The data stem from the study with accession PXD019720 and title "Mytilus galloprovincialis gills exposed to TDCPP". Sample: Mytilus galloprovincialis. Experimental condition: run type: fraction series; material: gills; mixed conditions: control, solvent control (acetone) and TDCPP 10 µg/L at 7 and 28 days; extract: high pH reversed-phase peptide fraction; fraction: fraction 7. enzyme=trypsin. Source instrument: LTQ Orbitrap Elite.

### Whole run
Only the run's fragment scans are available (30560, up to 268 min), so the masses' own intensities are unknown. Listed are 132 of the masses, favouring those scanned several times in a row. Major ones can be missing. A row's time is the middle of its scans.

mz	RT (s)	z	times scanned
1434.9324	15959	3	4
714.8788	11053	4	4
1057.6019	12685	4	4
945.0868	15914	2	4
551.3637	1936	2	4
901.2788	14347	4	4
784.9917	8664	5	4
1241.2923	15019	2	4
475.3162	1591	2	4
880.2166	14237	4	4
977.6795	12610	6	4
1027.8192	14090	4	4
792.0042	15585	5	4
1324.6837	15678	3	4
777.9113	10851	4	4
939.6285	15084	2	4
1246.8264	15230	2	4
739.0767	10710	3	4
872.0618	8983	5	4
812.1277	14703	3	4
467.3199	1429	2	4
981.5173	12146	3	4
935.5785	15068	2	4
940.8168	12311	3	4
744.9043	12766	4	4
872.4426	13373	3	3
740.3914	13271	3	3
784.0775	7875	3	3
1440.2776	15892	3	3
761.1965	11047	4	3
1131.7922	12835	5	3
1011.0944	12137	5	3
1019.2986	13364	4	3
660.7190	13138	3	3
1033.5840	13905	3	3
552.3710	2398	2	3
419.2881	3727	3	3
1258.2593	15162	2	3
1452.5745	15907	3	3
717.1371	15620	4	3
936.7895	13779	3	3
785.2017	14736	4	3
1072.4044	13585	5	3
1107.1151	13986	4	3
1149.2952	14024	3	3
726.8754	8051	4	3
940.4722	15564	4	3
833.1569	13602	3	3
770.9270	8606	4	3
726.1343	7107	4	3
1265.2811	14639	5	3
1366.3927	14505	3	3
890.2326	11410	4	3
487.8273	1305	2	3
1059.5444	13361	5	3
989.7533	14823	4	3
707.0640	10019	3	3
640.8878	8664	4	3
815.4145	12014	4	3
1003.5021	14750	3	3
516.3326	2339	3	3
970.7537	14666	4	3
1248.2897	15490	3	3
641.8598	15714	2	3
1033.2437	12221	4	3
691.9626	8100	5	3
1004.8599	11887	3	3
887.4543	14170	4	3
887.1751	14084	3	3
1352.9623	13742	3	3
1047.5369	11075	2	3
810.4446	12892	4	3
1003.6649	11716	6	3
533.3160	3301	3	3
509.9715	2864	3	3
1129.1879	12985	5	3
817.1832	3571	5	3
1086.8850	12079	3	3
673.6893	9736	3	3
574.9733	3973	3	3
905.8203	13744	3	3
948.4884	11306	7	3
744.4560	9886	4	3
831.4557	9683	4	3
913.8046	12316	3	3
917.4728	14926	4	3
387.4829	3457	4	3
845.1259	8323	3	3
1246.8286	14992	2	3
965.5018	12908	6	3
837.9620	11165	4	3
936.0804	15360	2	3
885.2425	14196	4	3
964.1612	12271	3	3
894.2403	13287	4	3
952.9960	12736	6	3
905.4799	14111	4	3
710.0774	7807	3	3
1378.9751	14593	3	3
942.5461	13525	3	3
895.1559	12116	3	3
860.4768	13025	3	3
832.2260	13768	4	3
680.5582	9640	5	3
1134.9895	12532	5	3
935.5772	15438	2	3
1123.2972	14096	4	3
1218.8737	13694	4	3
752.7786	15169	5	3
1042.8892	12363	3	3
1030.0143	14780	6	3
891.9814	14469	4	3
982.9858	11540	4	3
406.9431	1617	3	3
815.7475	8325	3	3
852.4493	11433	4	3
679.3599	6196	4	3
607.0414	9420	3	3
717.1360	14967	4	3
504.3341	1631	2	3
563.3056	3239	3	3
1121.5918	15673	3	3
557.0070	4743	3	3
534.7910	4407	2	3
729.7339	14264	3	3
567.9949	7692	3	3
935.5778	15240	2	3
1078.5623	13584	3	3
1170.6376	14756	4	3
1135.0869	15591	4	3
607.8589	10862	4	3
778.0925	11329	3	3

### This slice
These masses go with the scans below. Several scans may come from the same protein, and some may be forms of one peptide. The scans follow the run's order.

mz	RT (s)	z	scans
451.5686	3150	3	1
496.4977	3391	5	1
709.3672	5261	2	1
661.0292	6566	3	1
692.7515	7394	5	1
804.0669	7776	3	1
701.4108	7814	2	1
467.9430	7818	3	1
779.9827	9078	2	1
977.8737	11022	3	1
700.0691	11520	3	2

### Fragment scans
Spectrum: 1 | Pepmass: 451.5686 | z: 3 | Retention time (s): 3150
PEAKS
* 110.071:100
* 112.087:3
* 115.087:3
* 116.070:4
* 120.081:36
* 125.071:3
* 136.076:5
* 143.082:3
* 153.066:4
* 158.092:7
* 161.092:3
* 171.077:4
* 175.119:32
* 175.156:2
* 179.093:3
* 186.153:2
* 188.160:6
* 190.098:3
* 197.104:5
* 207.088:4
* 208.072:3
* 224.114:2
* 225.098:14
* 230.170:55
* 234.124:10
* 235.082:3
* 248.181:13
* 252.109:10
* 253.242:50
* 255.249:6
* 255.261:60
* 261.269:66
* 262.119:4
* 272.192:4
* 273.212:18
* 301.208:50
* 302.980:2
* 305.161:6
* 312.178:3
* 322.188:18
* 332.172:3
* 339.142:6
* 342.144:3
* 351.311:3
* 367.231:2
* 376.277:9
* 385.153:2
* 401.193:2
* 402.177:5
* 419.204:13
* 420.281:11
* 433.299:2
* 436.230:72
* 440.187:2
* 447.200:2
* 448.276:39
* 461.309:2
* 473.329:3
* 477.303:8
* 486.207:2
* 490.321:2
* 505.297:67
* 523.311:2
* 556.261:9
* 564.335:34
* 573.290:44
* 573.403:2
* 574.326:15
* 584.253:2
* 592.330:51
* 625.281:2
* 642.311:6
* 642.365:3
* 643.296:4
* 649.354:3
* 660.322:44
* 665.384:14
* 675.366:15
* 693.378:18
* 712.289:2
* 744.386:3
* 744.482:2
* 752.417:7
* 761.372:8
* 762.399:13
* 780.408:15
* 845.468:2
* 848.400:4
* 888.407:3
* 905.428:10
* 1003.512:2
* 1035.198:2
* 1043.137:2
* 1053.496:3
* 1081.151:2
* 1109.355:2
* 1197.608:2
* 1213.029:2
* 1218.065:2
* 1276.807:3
Peak assignments: 175.119 [y1 +R], 322.188 [y2 +F], 436.230 [y3 +N], 573.290 [y4 +H], 660.322 [y5 +S], 761.372 [y6 +T], 848.400 [y7 +S], 905.428 [y8 +G], 301.208 [b1 +[+229.1629]-A], 448.276 [b2 +F], 505.297 [b3 +G], 592.330 [b4 +S], 693.378 [b5 +T], 780.408 [b6 +S], 158.092 [y1-NH3], 305.161 [y2-NH3], 419.204 [y3-NH3], 556.261 [y4-NH3], 642.311 [y5-H2O], 643.296 [y5-NH3], 675.366 [b5-H2O], 762.399 [b6-H2O], 273.212 [a1], 420.281 [a2], 477.303 [a3], 564.335 [a4], 665.384 [a5], 752.417 [a6], 197.104 [int. SH-CO], 207.088 [int. SH-H2O], 224.114 [int. HN-CO], 225.098 [int. SH], 234.124 [int. NF-CO], 252.109 [int. HN], 262.119 [int. NF], 339.142 [int. SHN], 440.187 [int. TSHN], 486.207 [int. SHNF], 110.071 [imm. H], 112.087 [imm. R-NH3], 120.081 [imm. F], 230.170 [cleaved tag]
Peptide call: [+229.1629]-AFGSTSHNFR [99%]
Protein: RNA helicase (MGAL_10B000957, A0A8B6EXN2)

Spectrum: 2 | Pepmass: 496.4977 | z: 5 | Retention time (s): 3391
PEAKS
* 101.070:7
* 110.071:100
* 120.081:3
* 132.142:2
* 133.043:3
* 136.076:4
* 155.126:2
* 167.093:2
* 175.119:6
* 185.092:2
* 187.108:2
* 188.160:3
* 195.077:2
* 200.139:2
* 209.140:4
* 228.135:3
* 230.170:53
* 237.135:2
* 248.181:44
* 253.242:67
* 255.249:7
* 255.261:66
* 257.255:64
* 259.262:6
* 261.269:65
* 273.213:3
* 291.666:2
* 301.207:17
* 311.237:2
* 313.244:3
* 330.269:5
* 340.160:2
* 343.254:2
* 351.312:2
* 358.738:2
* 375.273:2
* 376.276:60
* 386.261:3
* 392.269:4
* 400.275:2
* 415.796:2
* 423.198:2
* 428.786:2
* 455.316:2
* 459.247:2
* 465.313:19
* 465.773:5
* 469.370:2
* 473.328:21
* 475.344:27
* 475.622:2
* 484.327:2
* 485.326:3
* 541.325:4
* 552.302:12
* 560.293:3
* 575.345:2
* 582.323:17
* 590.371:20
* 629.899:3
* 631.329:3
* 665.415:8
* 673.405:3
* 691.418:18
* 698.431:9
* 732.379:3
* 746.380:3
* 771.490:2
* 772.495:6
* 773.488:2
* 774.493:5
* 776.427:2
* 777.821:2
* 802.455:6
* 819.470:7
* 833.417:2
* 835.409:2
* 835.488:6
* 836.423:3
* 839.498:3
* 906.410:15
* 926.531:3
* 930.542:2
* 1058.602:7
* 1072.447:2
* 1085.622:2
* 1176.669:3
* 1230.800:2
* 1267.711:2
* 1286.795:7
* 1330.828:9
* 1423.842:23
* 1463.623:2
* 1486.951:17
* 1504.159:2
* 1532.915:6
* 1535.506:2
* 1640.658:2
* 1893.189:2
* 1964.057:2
Peak assignments: 376.276 [y1 +K[+229.1629]], 473.328 [y2 +P], 415.796 [y3++ +K[+229.1629]], 484.327 [y4++ +H], 930.542 [b4], 465.773 [b4++], 1058.602 [b5 +Q], 455.316 [y2-H2O], 101.070 [imm. Q], 110.071 [imm. H], 230.170 [cleaved tag]
Peptide call: [+229.1629]-NK[+229.1629]NDQPGAN[+0.9840]LHK[+229.1629]PK[+229.1629] [55%]
Protein: RNA helicase (MGAL_10B000957, A0A8B6EXN2), if the peptide is right

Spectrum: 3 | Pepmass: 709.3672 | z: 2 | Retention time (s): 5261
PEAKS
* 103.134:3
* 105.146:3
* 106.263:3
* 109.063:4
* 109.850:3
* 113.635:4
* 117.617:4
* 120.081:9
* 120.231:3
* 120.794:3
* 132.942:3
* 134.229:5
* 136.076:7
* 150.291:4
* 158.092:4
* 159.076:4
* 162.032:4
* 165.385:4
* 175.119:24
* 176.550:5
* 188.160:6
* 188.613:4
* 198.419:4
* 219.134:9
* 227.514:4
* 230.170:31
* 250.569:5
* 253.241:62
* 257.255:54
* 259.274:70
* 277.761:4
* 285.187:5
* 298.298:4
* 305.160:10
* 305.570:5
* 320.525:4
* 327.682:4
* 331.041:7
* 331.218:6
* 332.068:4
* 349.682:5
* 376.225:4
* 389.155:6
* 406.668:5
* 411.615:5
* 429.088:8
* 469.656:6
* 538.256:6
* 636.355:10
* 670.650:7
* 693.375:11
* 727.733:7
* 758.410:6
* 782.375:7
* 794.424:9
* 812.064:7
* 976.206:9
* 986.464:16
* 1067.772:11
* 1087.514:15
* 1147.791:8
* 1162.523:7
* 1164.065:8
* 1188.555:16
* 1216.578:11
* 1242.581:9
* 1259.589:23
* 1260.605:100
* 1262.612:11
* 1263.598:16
Peak assignments: 175.119 [y1 +R], 782.375 [y7], 986.464 [y9 +GF], 1087.514 [y10 +T], 331.218 [b1 +[+229.1629]-T], 636.355 [b4 +TGF], 693.375 [b5 +G], 794.424 [b6 +T], 158.092 [y1-NH3], 305.160 [y2-NH3], 120.081 [imm. F], 230.170 [cleaved tag]
Peptide call: [+229.1629]-TTGFGTTNSFR [90%]
Protein: C1q domain-containing protein (MGAL_10B005379, A0A8B6FG22)

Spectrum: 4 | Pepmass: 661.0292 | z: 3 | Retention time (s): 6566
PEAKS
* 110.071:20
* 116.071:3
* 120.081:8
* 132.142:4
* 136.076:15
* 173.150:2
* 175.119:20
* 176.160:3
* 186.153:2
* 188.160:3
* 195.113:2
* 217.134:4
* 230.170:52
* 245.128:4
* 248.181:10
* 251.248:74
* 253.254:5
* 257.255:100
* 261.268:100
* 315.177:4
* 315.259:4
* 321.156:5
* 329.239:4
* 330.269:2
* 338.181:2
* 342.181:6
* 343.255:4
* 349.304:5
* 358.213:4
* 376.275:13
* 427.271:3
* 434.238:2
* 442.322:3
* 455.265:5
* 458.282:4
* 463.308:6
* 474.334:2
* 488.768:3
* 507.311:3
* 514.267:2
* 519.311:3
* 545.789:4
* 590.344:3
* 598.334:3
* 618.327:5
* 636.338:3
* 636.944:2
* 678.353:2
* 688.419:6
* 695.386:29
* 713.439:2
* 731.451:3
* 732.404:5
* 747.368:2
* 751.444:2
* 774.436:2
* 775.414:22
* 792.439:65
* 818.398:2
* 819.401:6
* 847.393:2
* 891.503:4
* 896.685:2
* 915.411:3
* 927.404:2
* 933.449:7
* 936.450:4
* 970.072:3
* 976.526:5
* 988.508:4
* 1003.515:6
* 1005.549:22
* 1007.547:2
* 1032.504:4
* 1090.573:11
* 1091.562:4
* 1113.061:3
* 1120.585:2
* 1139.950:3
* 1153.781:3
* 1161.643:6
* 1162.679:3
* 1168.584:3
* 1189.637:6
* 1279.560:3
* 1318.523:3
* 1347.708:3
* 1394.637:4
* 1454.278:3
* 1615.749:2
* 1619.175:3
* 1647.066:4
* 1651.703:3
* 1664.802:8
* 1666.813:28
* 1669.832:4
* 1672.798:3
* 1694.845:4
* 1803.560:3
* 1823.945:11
Peak assignments: 175.119 [y1 +R], 338.181 [y2 +Y], 598.334 [y4 +FL], 695.386 [y5 +P], 792.439 [y6 +P], 891.503 [y7 +V], 1005.549 [y8 +N], 1120.585 [y9 +D], 976.526 [b4], 488.768 [b4++], 1090.573 [b5 +N], 545.789 [b5++], 1189.637 [b6 +V], 321.156 [y2-NH3], 434.238 [y3-NH3], 678.353 [y5-NH3], 775.414 [y6-NH3], 1161.643 [a6], 342.181 [int. PPF], 358.213 [int. PFL], 455.265 [int. PPFL], 618.327 [int. PPFLY], 120.081 [imm. F], 136.076 [imm. Y], 230.170 [cleaved tag]
Peptide call: [+229.1629]-K[+229.1629]NC[+57.0215]DNVPPFLYR [99%]
Protein: MACPF domain-containing protein (MGAL_10B041098, A0A8B6H884)

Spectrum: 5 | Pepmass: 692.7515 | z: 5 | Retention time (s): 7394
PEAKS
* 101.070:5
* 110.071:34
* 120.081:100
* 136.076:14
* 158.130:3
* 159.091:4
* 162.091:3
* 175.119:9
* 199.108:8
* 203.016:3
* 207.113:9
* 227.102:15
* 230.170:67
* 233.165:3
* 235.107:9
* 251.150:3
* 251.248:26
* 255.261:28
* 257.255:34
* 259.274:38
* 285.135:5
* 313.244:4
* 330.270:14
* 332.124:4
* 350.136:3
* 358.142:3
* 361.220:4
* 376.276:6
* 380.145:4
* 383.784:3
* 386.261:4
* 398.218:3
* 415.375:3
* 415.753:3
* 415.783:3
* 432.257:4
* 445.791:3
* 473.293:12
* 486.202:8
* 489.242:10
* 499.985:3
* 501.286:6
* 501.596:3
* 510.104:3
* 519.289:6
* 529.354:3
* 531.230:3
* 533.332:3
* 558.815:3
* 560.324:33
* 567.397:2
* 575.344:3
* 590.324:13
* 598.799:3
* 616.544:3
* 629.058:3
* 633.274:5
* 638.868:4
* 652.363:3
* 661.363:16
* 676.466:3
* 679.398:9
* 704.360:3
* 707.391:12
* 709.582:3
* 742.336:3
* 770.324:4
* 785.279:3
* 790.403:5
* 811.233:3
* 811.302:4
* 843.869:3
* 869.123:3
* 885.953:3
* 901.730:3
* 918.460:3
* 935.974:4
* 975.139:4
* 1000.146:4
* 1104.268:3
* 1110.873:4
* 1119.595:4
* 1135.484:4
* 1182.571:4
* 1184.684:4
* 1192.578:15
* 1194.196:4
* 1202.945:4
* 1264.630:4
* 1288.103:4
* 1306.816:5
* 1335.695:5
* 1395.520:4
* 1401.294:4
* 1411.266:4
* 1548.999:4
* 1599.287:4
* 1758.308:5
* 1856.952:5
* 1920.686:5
Peak assignments: 175.119 [y1 +R], 361.220 [y3 +VS], 432.257 [y4 +A], 519.289 [y5 +S], 590.324 [y6 +A], 661.363 [y7 +A], 790.403 [y8 +E], 918.460 [y9 +Q], 935.974 [y15++], 235.107 [b2 +FS], 350.136 [b3 +D], 707.391 [b4 +K[+229.1629]], 1192.578 [b8], 501.286 [y5-H2O], 332.124 [b3-H2O], 207.113 [a2], 679.398 [a4], 358.142 [int. PEM], 380.145 [int. TDY], 398.218 [int. FHL], 486.202 [int. PEMQ], 560.324 [int. SDK[+229.1629]], 633.274 [int. PEMQF], 770.324 [int. PEMQFH], 101.070 [imm. Q], 110.071 [imm. H], 120.081 [imm. F], 136.076 [imm. Y], 230.170 [cleaved tag]
Peptide call: FSDK[+229.1629]PEMQFHLTDYTDK[+229.1629]QEAASAVSR [99%]
Protein: VWFA domain-containing protein (MGAL_10B052808, A0A8B6CB10)

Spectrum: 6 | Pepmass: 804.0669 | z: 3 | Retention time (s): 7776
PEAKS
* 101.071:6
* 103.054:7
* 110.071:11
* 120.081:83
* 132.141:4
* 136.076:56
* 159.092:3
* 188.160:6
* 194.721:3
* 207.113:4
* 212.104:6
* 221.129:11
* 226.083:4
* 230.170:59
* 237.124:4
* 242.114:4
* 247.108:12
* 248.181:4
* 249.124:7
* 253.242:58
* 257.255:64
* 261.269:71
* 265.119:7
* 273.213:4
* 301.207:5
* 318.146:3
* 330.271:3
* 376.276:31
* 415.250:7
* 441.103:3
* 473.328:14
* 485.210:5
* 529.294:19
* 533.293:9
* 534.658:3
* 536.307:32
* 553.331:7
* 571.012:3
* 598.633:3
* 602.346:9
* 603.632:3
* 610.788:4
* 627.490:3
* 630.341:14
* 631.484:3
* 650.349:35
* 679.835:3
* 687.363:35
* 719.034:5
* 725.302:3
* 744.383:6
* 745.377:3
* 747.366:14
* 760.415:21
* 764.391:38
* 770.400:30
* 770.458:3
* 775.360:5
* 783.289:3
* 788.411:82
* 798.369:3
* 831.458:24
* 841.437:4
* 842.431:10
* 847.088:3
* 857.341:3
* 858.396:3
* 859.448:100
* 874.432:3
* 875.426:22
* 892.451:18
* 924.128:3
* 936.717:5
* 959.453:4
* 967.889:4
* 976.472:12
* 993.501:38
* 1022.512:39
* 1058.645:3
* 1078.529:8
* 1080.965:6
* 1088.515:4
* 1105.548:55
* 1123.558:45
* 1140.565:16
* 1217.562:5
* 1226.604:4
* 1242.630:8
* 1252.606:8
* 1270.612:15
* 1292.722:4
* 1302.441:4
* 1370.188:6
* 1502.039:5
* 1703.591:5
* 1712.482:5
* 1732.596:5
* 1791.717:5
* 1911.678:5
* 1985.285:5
Peak assignments: 376.276 [y1 +K[+229.1629]], 536.307 [y2 +C[+57.0215]], 650.349 [y3 +N], 764.391 [y4 +N], 892.451 [y5 +Q], 993.501 [y6 +T], 1140.565 [y7 +F], 301.207 [b1 +[+229.1629]-A], 415.250 [b2 +N], 529.294 [b3 +N], 630.341 [b4 +T], 687.363 [b5 +G], 788.411 [b6 +T], 859.448 [b7 +A], 1022.512 [b8 +Y], 1123.558 [b9 +T], 747.366 [y4-NH3], 875.426 [y5-NH3], 976.472 [y6-NH3], 770.400 [b6-H2O], 841.437 [b7-H2O], 1105.548 [b9-H2O], 1252.606 [b10-H2O], 273.213 [a1], 602.346 [a4], 760.415 [a6], 831.458 [a7], 221.129 [int. TF-CO], 237.124 [int. YT-CO], 247.108 [int. YT-H2O], 249.124 [int. TF], 265.119 [int. YT], 101.071 [imm. Q], 120.081 [imm. F], 136.076 [imm. Y], 230.170 [cleaved tag]
Peptide call: [+229.1629]-ANNTGTAYTFFTQNNC[+57.0215]K[+229.1629] [99%]
Protein: RNA helicase (MGAL_10B000957, A0A8B6EXN2)

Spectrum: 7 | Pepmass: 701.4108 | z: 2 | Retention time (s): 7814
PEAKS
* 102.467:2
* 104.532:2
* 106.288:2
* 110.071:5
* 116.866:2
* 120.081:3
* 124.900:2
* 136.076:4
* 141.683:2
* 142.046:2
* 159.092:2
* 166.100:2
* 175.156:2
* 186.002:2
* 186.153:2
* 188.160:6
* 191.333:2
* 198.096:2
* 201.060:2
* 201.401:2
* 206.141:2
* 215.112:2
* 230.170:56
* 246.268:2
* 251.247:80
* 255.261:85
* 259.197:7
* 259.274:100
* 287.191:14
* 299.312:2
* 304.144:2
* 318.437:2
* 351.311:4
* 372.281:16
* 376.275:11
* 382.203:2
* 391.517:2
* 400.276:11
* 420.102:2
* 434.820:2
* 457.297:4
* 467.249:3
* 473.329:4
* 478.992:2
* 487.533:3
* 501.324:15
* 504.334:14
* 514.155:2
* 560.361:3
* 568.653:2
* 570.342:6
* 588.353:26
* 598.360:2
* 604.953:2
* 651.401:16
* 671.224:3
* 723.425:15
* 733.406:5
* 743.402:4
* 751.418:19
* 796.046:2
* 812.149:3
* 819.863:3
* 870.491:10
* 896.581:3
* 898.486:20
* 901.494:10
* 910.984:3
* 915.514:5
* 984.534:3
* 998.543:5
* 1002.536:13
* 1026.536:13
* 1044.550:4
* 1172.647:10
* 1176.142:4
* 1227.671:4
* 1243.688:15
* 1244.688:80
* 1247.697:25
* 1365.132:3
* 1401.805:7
Peak assignments: 376.275 [y1 +K[+229.1629]], 504.334 [y2 +Q], 651.401 [y3 +F], 901.494 [y5 +SY], 1002.536 [y6 +T], 287.191 [b1 +[+229.1629]-G], 400.276 [b2 +L], 501.324 [b3 +T], 588.353 [b4 +S], 751.418 [b5 +Y], 898.486 [b6 +F], 1026.536 [b7 +Q], 984.534 [y6-H2O], 570.342 [b4-H2O], 733.406 [b5-H2O], 259.197 [a1], 372.281 [a2], 473.329 [a3], 560.361 [a4], 723.425 [a5], 870.491 [a6], 998.543 [a7], 1401.805 [p], 120.081 [imm. F], 136.076 [imm. Y], 230.170 [cleaved tag]
Peptide call: [+229.1629]-GLTSYFQK[+229.1629] [99%]
Protein: Sulfhydryl light chain (MGAL_10B003648, A0A8B6FBT9)

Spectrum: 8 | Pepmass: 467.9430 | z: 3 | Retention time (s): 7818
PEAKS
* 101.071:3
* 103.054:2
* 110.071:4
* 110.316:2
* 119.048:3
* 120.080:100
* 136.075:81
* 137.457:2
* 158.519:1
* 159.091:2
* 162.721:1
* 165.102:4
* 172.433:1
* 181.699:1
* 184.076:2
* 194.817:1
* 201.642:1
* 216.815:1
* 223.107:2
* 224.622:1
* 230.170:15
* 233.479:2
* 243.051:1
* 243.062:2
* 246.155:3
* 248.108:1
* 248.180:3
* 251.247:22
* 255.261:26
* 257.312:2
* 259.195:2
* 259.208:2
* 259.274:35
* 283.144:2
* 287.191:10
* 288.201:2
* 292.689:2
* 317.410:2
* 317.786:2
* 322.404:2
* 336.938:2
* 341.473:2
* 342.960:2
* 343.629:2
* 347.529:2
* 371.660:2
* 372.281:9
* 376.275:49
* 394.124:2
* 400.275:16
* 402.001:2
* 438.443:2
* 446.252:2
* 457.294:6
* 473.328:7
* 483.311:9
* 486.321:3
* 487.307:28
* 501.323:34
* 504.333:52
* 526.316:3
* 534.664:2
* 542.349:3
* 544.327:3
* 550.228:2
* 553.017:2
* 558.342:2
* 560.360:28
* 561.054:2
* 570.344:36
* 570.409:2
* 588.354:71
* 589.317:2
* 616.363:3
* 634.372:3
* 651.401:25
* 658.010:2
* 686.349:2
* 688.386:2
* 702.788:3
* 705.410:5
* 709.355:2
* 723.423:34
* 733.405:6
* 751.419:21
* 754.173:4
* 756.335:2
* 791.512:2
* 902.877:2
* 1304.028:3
Same neutral mass as scan 7, at another charge and at about the same time. Recurring here: that scan's b1, b2, b3, b4, b5, y1, y2 and y3.
Peak assignments: 376.275 [y1 +K[+229.1629]], 504.333 [y2 +Q], 651.401 [y3 +F], 287.191 [b1 +[+229.1629]-G], 400.275 [b2 +L], 501.323 [b3 +T], 588.354 [b4 +S], 751.419 [b5 +Y], 486.321 [y2-H2O], 487.307 [y2-NH3], 634.372 [y3-NH3], 483.311 [b3-H2O], 570.344 [b4-H2O], 733.405 [b5-H2O], 259.195 [a1], 372.281 [a2], 473.328 [a3], 560.360 [a4], 723.423 [a5], 101.071 [imm. Q], 120.080 [imm. F], 136.075 [imm. Y], 230.170 [cleaved tag]
Peptide call: [+229.1629]-GLTSYFQK[+229.1629] [99%]
Protein: Sulfhydryl light chain (MGAL_10B003648, A0A8B6FBT9)

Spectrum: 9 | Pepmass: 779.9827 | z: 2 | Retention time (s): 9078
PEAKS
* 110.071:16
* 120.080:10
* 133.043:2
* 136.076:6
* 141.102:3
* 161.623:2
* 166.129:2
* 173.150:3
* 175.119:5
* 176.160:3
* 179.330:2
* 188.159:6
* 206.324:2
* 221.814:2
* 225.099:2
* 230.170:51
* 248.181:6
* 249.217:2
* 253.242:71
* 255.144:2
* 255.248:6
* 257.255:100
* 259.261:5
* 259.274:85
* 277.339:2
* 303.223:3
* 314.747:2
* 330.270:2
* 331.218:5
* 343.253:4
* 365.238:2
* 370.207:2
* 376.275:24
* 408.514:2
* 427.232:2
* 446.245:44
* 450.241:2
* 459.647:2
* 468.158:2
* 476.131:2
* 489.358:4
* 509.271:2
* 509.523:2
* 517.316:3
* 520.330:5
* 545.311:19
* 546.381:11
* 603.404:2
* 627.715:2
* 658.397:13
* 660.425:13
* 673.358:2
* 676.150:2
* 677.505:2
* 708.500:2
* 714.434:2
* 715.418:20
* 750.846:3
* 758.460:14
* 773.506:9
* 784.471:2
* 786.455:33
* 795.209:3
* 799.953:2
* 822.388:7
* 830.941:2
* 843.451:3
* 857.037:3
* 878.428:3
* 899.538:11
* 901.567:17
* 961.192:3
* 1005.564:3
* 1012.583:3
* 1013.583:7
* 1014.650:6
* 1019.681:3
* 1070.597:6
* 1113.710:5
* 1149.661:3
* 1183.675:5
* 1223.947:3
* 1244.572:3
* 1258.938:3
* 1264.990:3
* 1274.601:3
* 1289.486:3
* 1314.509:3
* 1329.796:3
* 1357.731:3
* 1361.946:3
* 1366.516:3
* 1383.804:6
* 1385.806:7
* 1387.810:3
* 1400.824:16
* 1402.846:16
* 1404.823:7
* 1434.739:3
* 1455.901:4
Peak assignments: 376.275 [y1 +K[+229.1629]], 489.358 [y2 +I], 546.381 [y3 +G], 660.425 [y4 +N], 773.506 [y5 +I], 901.567 [y7 +GA], 1014.650 [y8 +L], 1113.710 [y9 +V], 331.218 [b1 +[+229.1629]-T], 446.245 [b2 +D], 545.311 [b3 +V], 658.397 [b4 +L], 715.418 [b5 +G], 786.455 [b6 +A], 899.538 [b7 +I], 1013.583 [b8 +N], 1070.597 [b9 +G], 303.223 [a1], 517.316 [a3], 758.460 [a6], 230.170 [cleaved tag]
Peptide call: [+229.1629]-TDVLGAINGIK[+229.1629] [99%]
Protein: VWFA domain-containing protein (MGAL_10B052808, A0A8B6CB10)

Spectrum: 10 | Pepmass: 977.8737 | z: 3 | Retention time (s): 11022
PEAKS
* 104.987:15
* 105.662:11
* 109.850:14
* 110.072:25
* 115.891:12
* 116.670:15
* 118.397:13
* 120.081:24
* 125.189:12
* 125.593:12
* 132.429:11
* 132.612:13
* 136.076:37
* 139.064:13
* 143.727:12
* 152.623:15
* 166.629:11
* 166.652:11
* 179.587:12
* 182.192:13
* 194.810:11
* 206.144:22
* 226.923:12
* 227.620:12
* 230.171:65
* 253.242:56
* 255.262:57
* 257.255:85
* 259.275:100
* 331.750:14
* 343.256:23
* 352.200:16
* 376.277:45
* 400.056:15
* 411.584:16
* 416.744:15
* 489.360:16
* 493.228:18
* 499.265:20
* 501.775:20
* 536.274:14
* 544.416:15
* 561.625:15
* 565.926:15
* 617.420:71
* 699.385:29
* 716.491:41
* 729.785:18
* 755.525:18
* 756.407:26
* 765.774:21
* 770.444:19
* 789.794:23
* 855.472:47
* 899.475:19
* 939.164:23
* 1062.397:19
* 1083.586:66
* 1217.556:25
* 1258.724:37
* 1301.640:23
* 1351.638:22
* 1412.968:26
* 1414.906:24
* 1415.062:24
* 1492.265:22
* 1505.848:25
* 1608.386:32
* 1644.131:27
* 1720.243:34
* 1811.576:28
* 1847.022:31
Peak assignments: 376.277 [y1 +K[+229.1629]], 489.360 [y2 +L], 617.420 [y4 +GA], 716.491 [y5 +V], 1258.724 [y10], 352.200 [b3 +TLH], 499.265 [b4 +F], 699.385 [b6 +VT], 756.407 [b7 +G], 855.472 [b8 +V], 1083.586 [b10 +ID], 110.072 [imm. H], 120.081 [imm. F], 136.076 [imm. Y], 230.171 [cleaved tag]
Peptide call: TLHFVTGVIDYLQVSPSETQVGALK[+229.1629] [90%]
Protein: VWFA domain-containing protein (MGAL_10B052808, A0A8B6CB10)

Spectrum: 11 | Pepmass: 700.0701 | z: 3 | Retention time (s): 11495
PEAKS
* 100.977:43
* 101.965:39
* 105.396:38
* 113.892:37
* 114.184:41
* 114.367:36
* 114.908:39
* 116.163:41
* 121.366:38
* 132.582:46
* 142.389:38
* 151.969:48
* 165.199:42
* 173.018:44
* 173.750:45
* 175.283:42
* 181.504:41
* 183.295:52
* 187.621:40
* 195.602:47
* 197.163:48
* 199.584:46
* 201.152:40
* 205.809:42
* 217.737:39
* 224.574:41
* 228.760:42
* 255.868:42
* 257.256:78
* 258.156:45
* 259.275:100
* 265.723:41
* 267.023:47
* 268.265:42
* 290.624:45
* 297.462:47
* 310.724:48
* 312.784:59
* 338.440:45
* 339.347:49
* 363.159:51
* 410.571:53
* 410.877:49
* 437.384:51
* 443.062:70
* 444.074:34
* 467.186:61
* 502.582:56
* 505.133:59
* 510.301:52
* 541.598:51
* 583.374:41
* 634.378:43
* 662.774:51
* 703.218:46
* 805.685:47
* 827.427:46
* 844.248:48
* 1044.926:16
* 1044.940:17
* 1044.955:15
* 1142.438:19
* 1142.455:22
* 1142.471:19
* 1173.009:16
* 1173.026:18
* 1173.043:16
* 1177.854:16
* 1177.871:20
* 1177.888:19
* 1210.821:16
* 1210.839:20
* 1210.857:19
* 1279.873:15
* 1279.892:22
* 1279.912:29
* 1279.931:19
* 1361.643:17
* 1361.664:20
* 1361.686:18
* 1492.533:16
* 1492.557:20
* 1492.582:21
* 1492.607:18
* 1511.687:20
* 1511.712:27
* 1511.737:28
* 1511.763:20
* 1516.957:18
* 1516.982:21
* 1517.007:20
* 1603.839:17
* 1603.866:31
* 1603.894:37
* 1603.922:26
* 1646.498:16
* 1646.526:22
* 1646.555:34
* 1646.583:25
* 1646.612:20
Peak assignments: no ion series assigned
Peptide call: unidentified

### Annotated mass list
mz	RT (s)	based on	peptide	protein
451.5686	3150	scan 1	[+229.1629]-AFGSTSHNFR	RNA helicase (A0A8B6EXN2)
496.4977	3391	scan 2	[+229.1629]-NK[+229.1629]NDQPGAN[+0.9840]LHK[+229.1629]PK[+229.1629] (uncertain)	RNA helicase (A0A8B6EXN2), if the peptide is right
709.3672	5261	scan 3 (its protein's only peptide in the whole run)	[+229.1629]-TTGFGTTNSFR	C1q domain-containing protein (A0A8B6FG22) (rests on one peptide)
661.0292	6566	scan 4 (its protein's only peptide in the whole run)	[+229.1629]-K[+229.1629]NC[+57.0215]DNVPPFLYR	MACPF domain-containing protein (A0A8B6H884) (rests on one peptide)
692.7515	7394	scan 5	FSDK[+229.1629]PEMQFHLTDYTDK[+229.1629]QEAASAVSR	VWFA domain-containing protein (A0A8B6CB10)
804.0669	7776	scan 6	[+229.1629]-ANNTGTAYTFFTQNNC[+57.0215]K[+229.1629]	RNA helicase (A0A8B6EXN2)
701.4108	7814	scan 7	[+229.1629]-GLTSYFQK[+229.1629]	Sulfhydryl light chain (A0A8B6FBT9)
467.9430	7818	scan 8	[+229.1629]-GLTSYFQK[+229.1629]	Sulfhydryl light chain (A0A8B6FBT9)
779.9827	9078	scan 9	[+229.1629]-TDVLGAINGIK[+229.1629]	VWFA domain-containing protein (A0A8B6CB10)
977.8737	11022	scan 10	TLHFVTGVIDYLQVSPSETQVGALK[+229.1629]	VWFA domain-containing protein (A0A8B6CB10)
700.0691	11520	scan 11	unlabelled	-

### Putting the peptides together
- Scans 1 and 6: 2 peptides of RNA helicase (MGAL_10B000957, A0A8B6EXN2). These scans cover residues 29-38 and 481-497 of its 731 residues. Scan 2 may belong here too.
- Scans 5, 9 and 10: 3 peptides of VWFA domain-containing protein (MGAL_10B052808, A0A8B6CB10). These scans cover residues 98-108 and 281-331 of its 443 residues.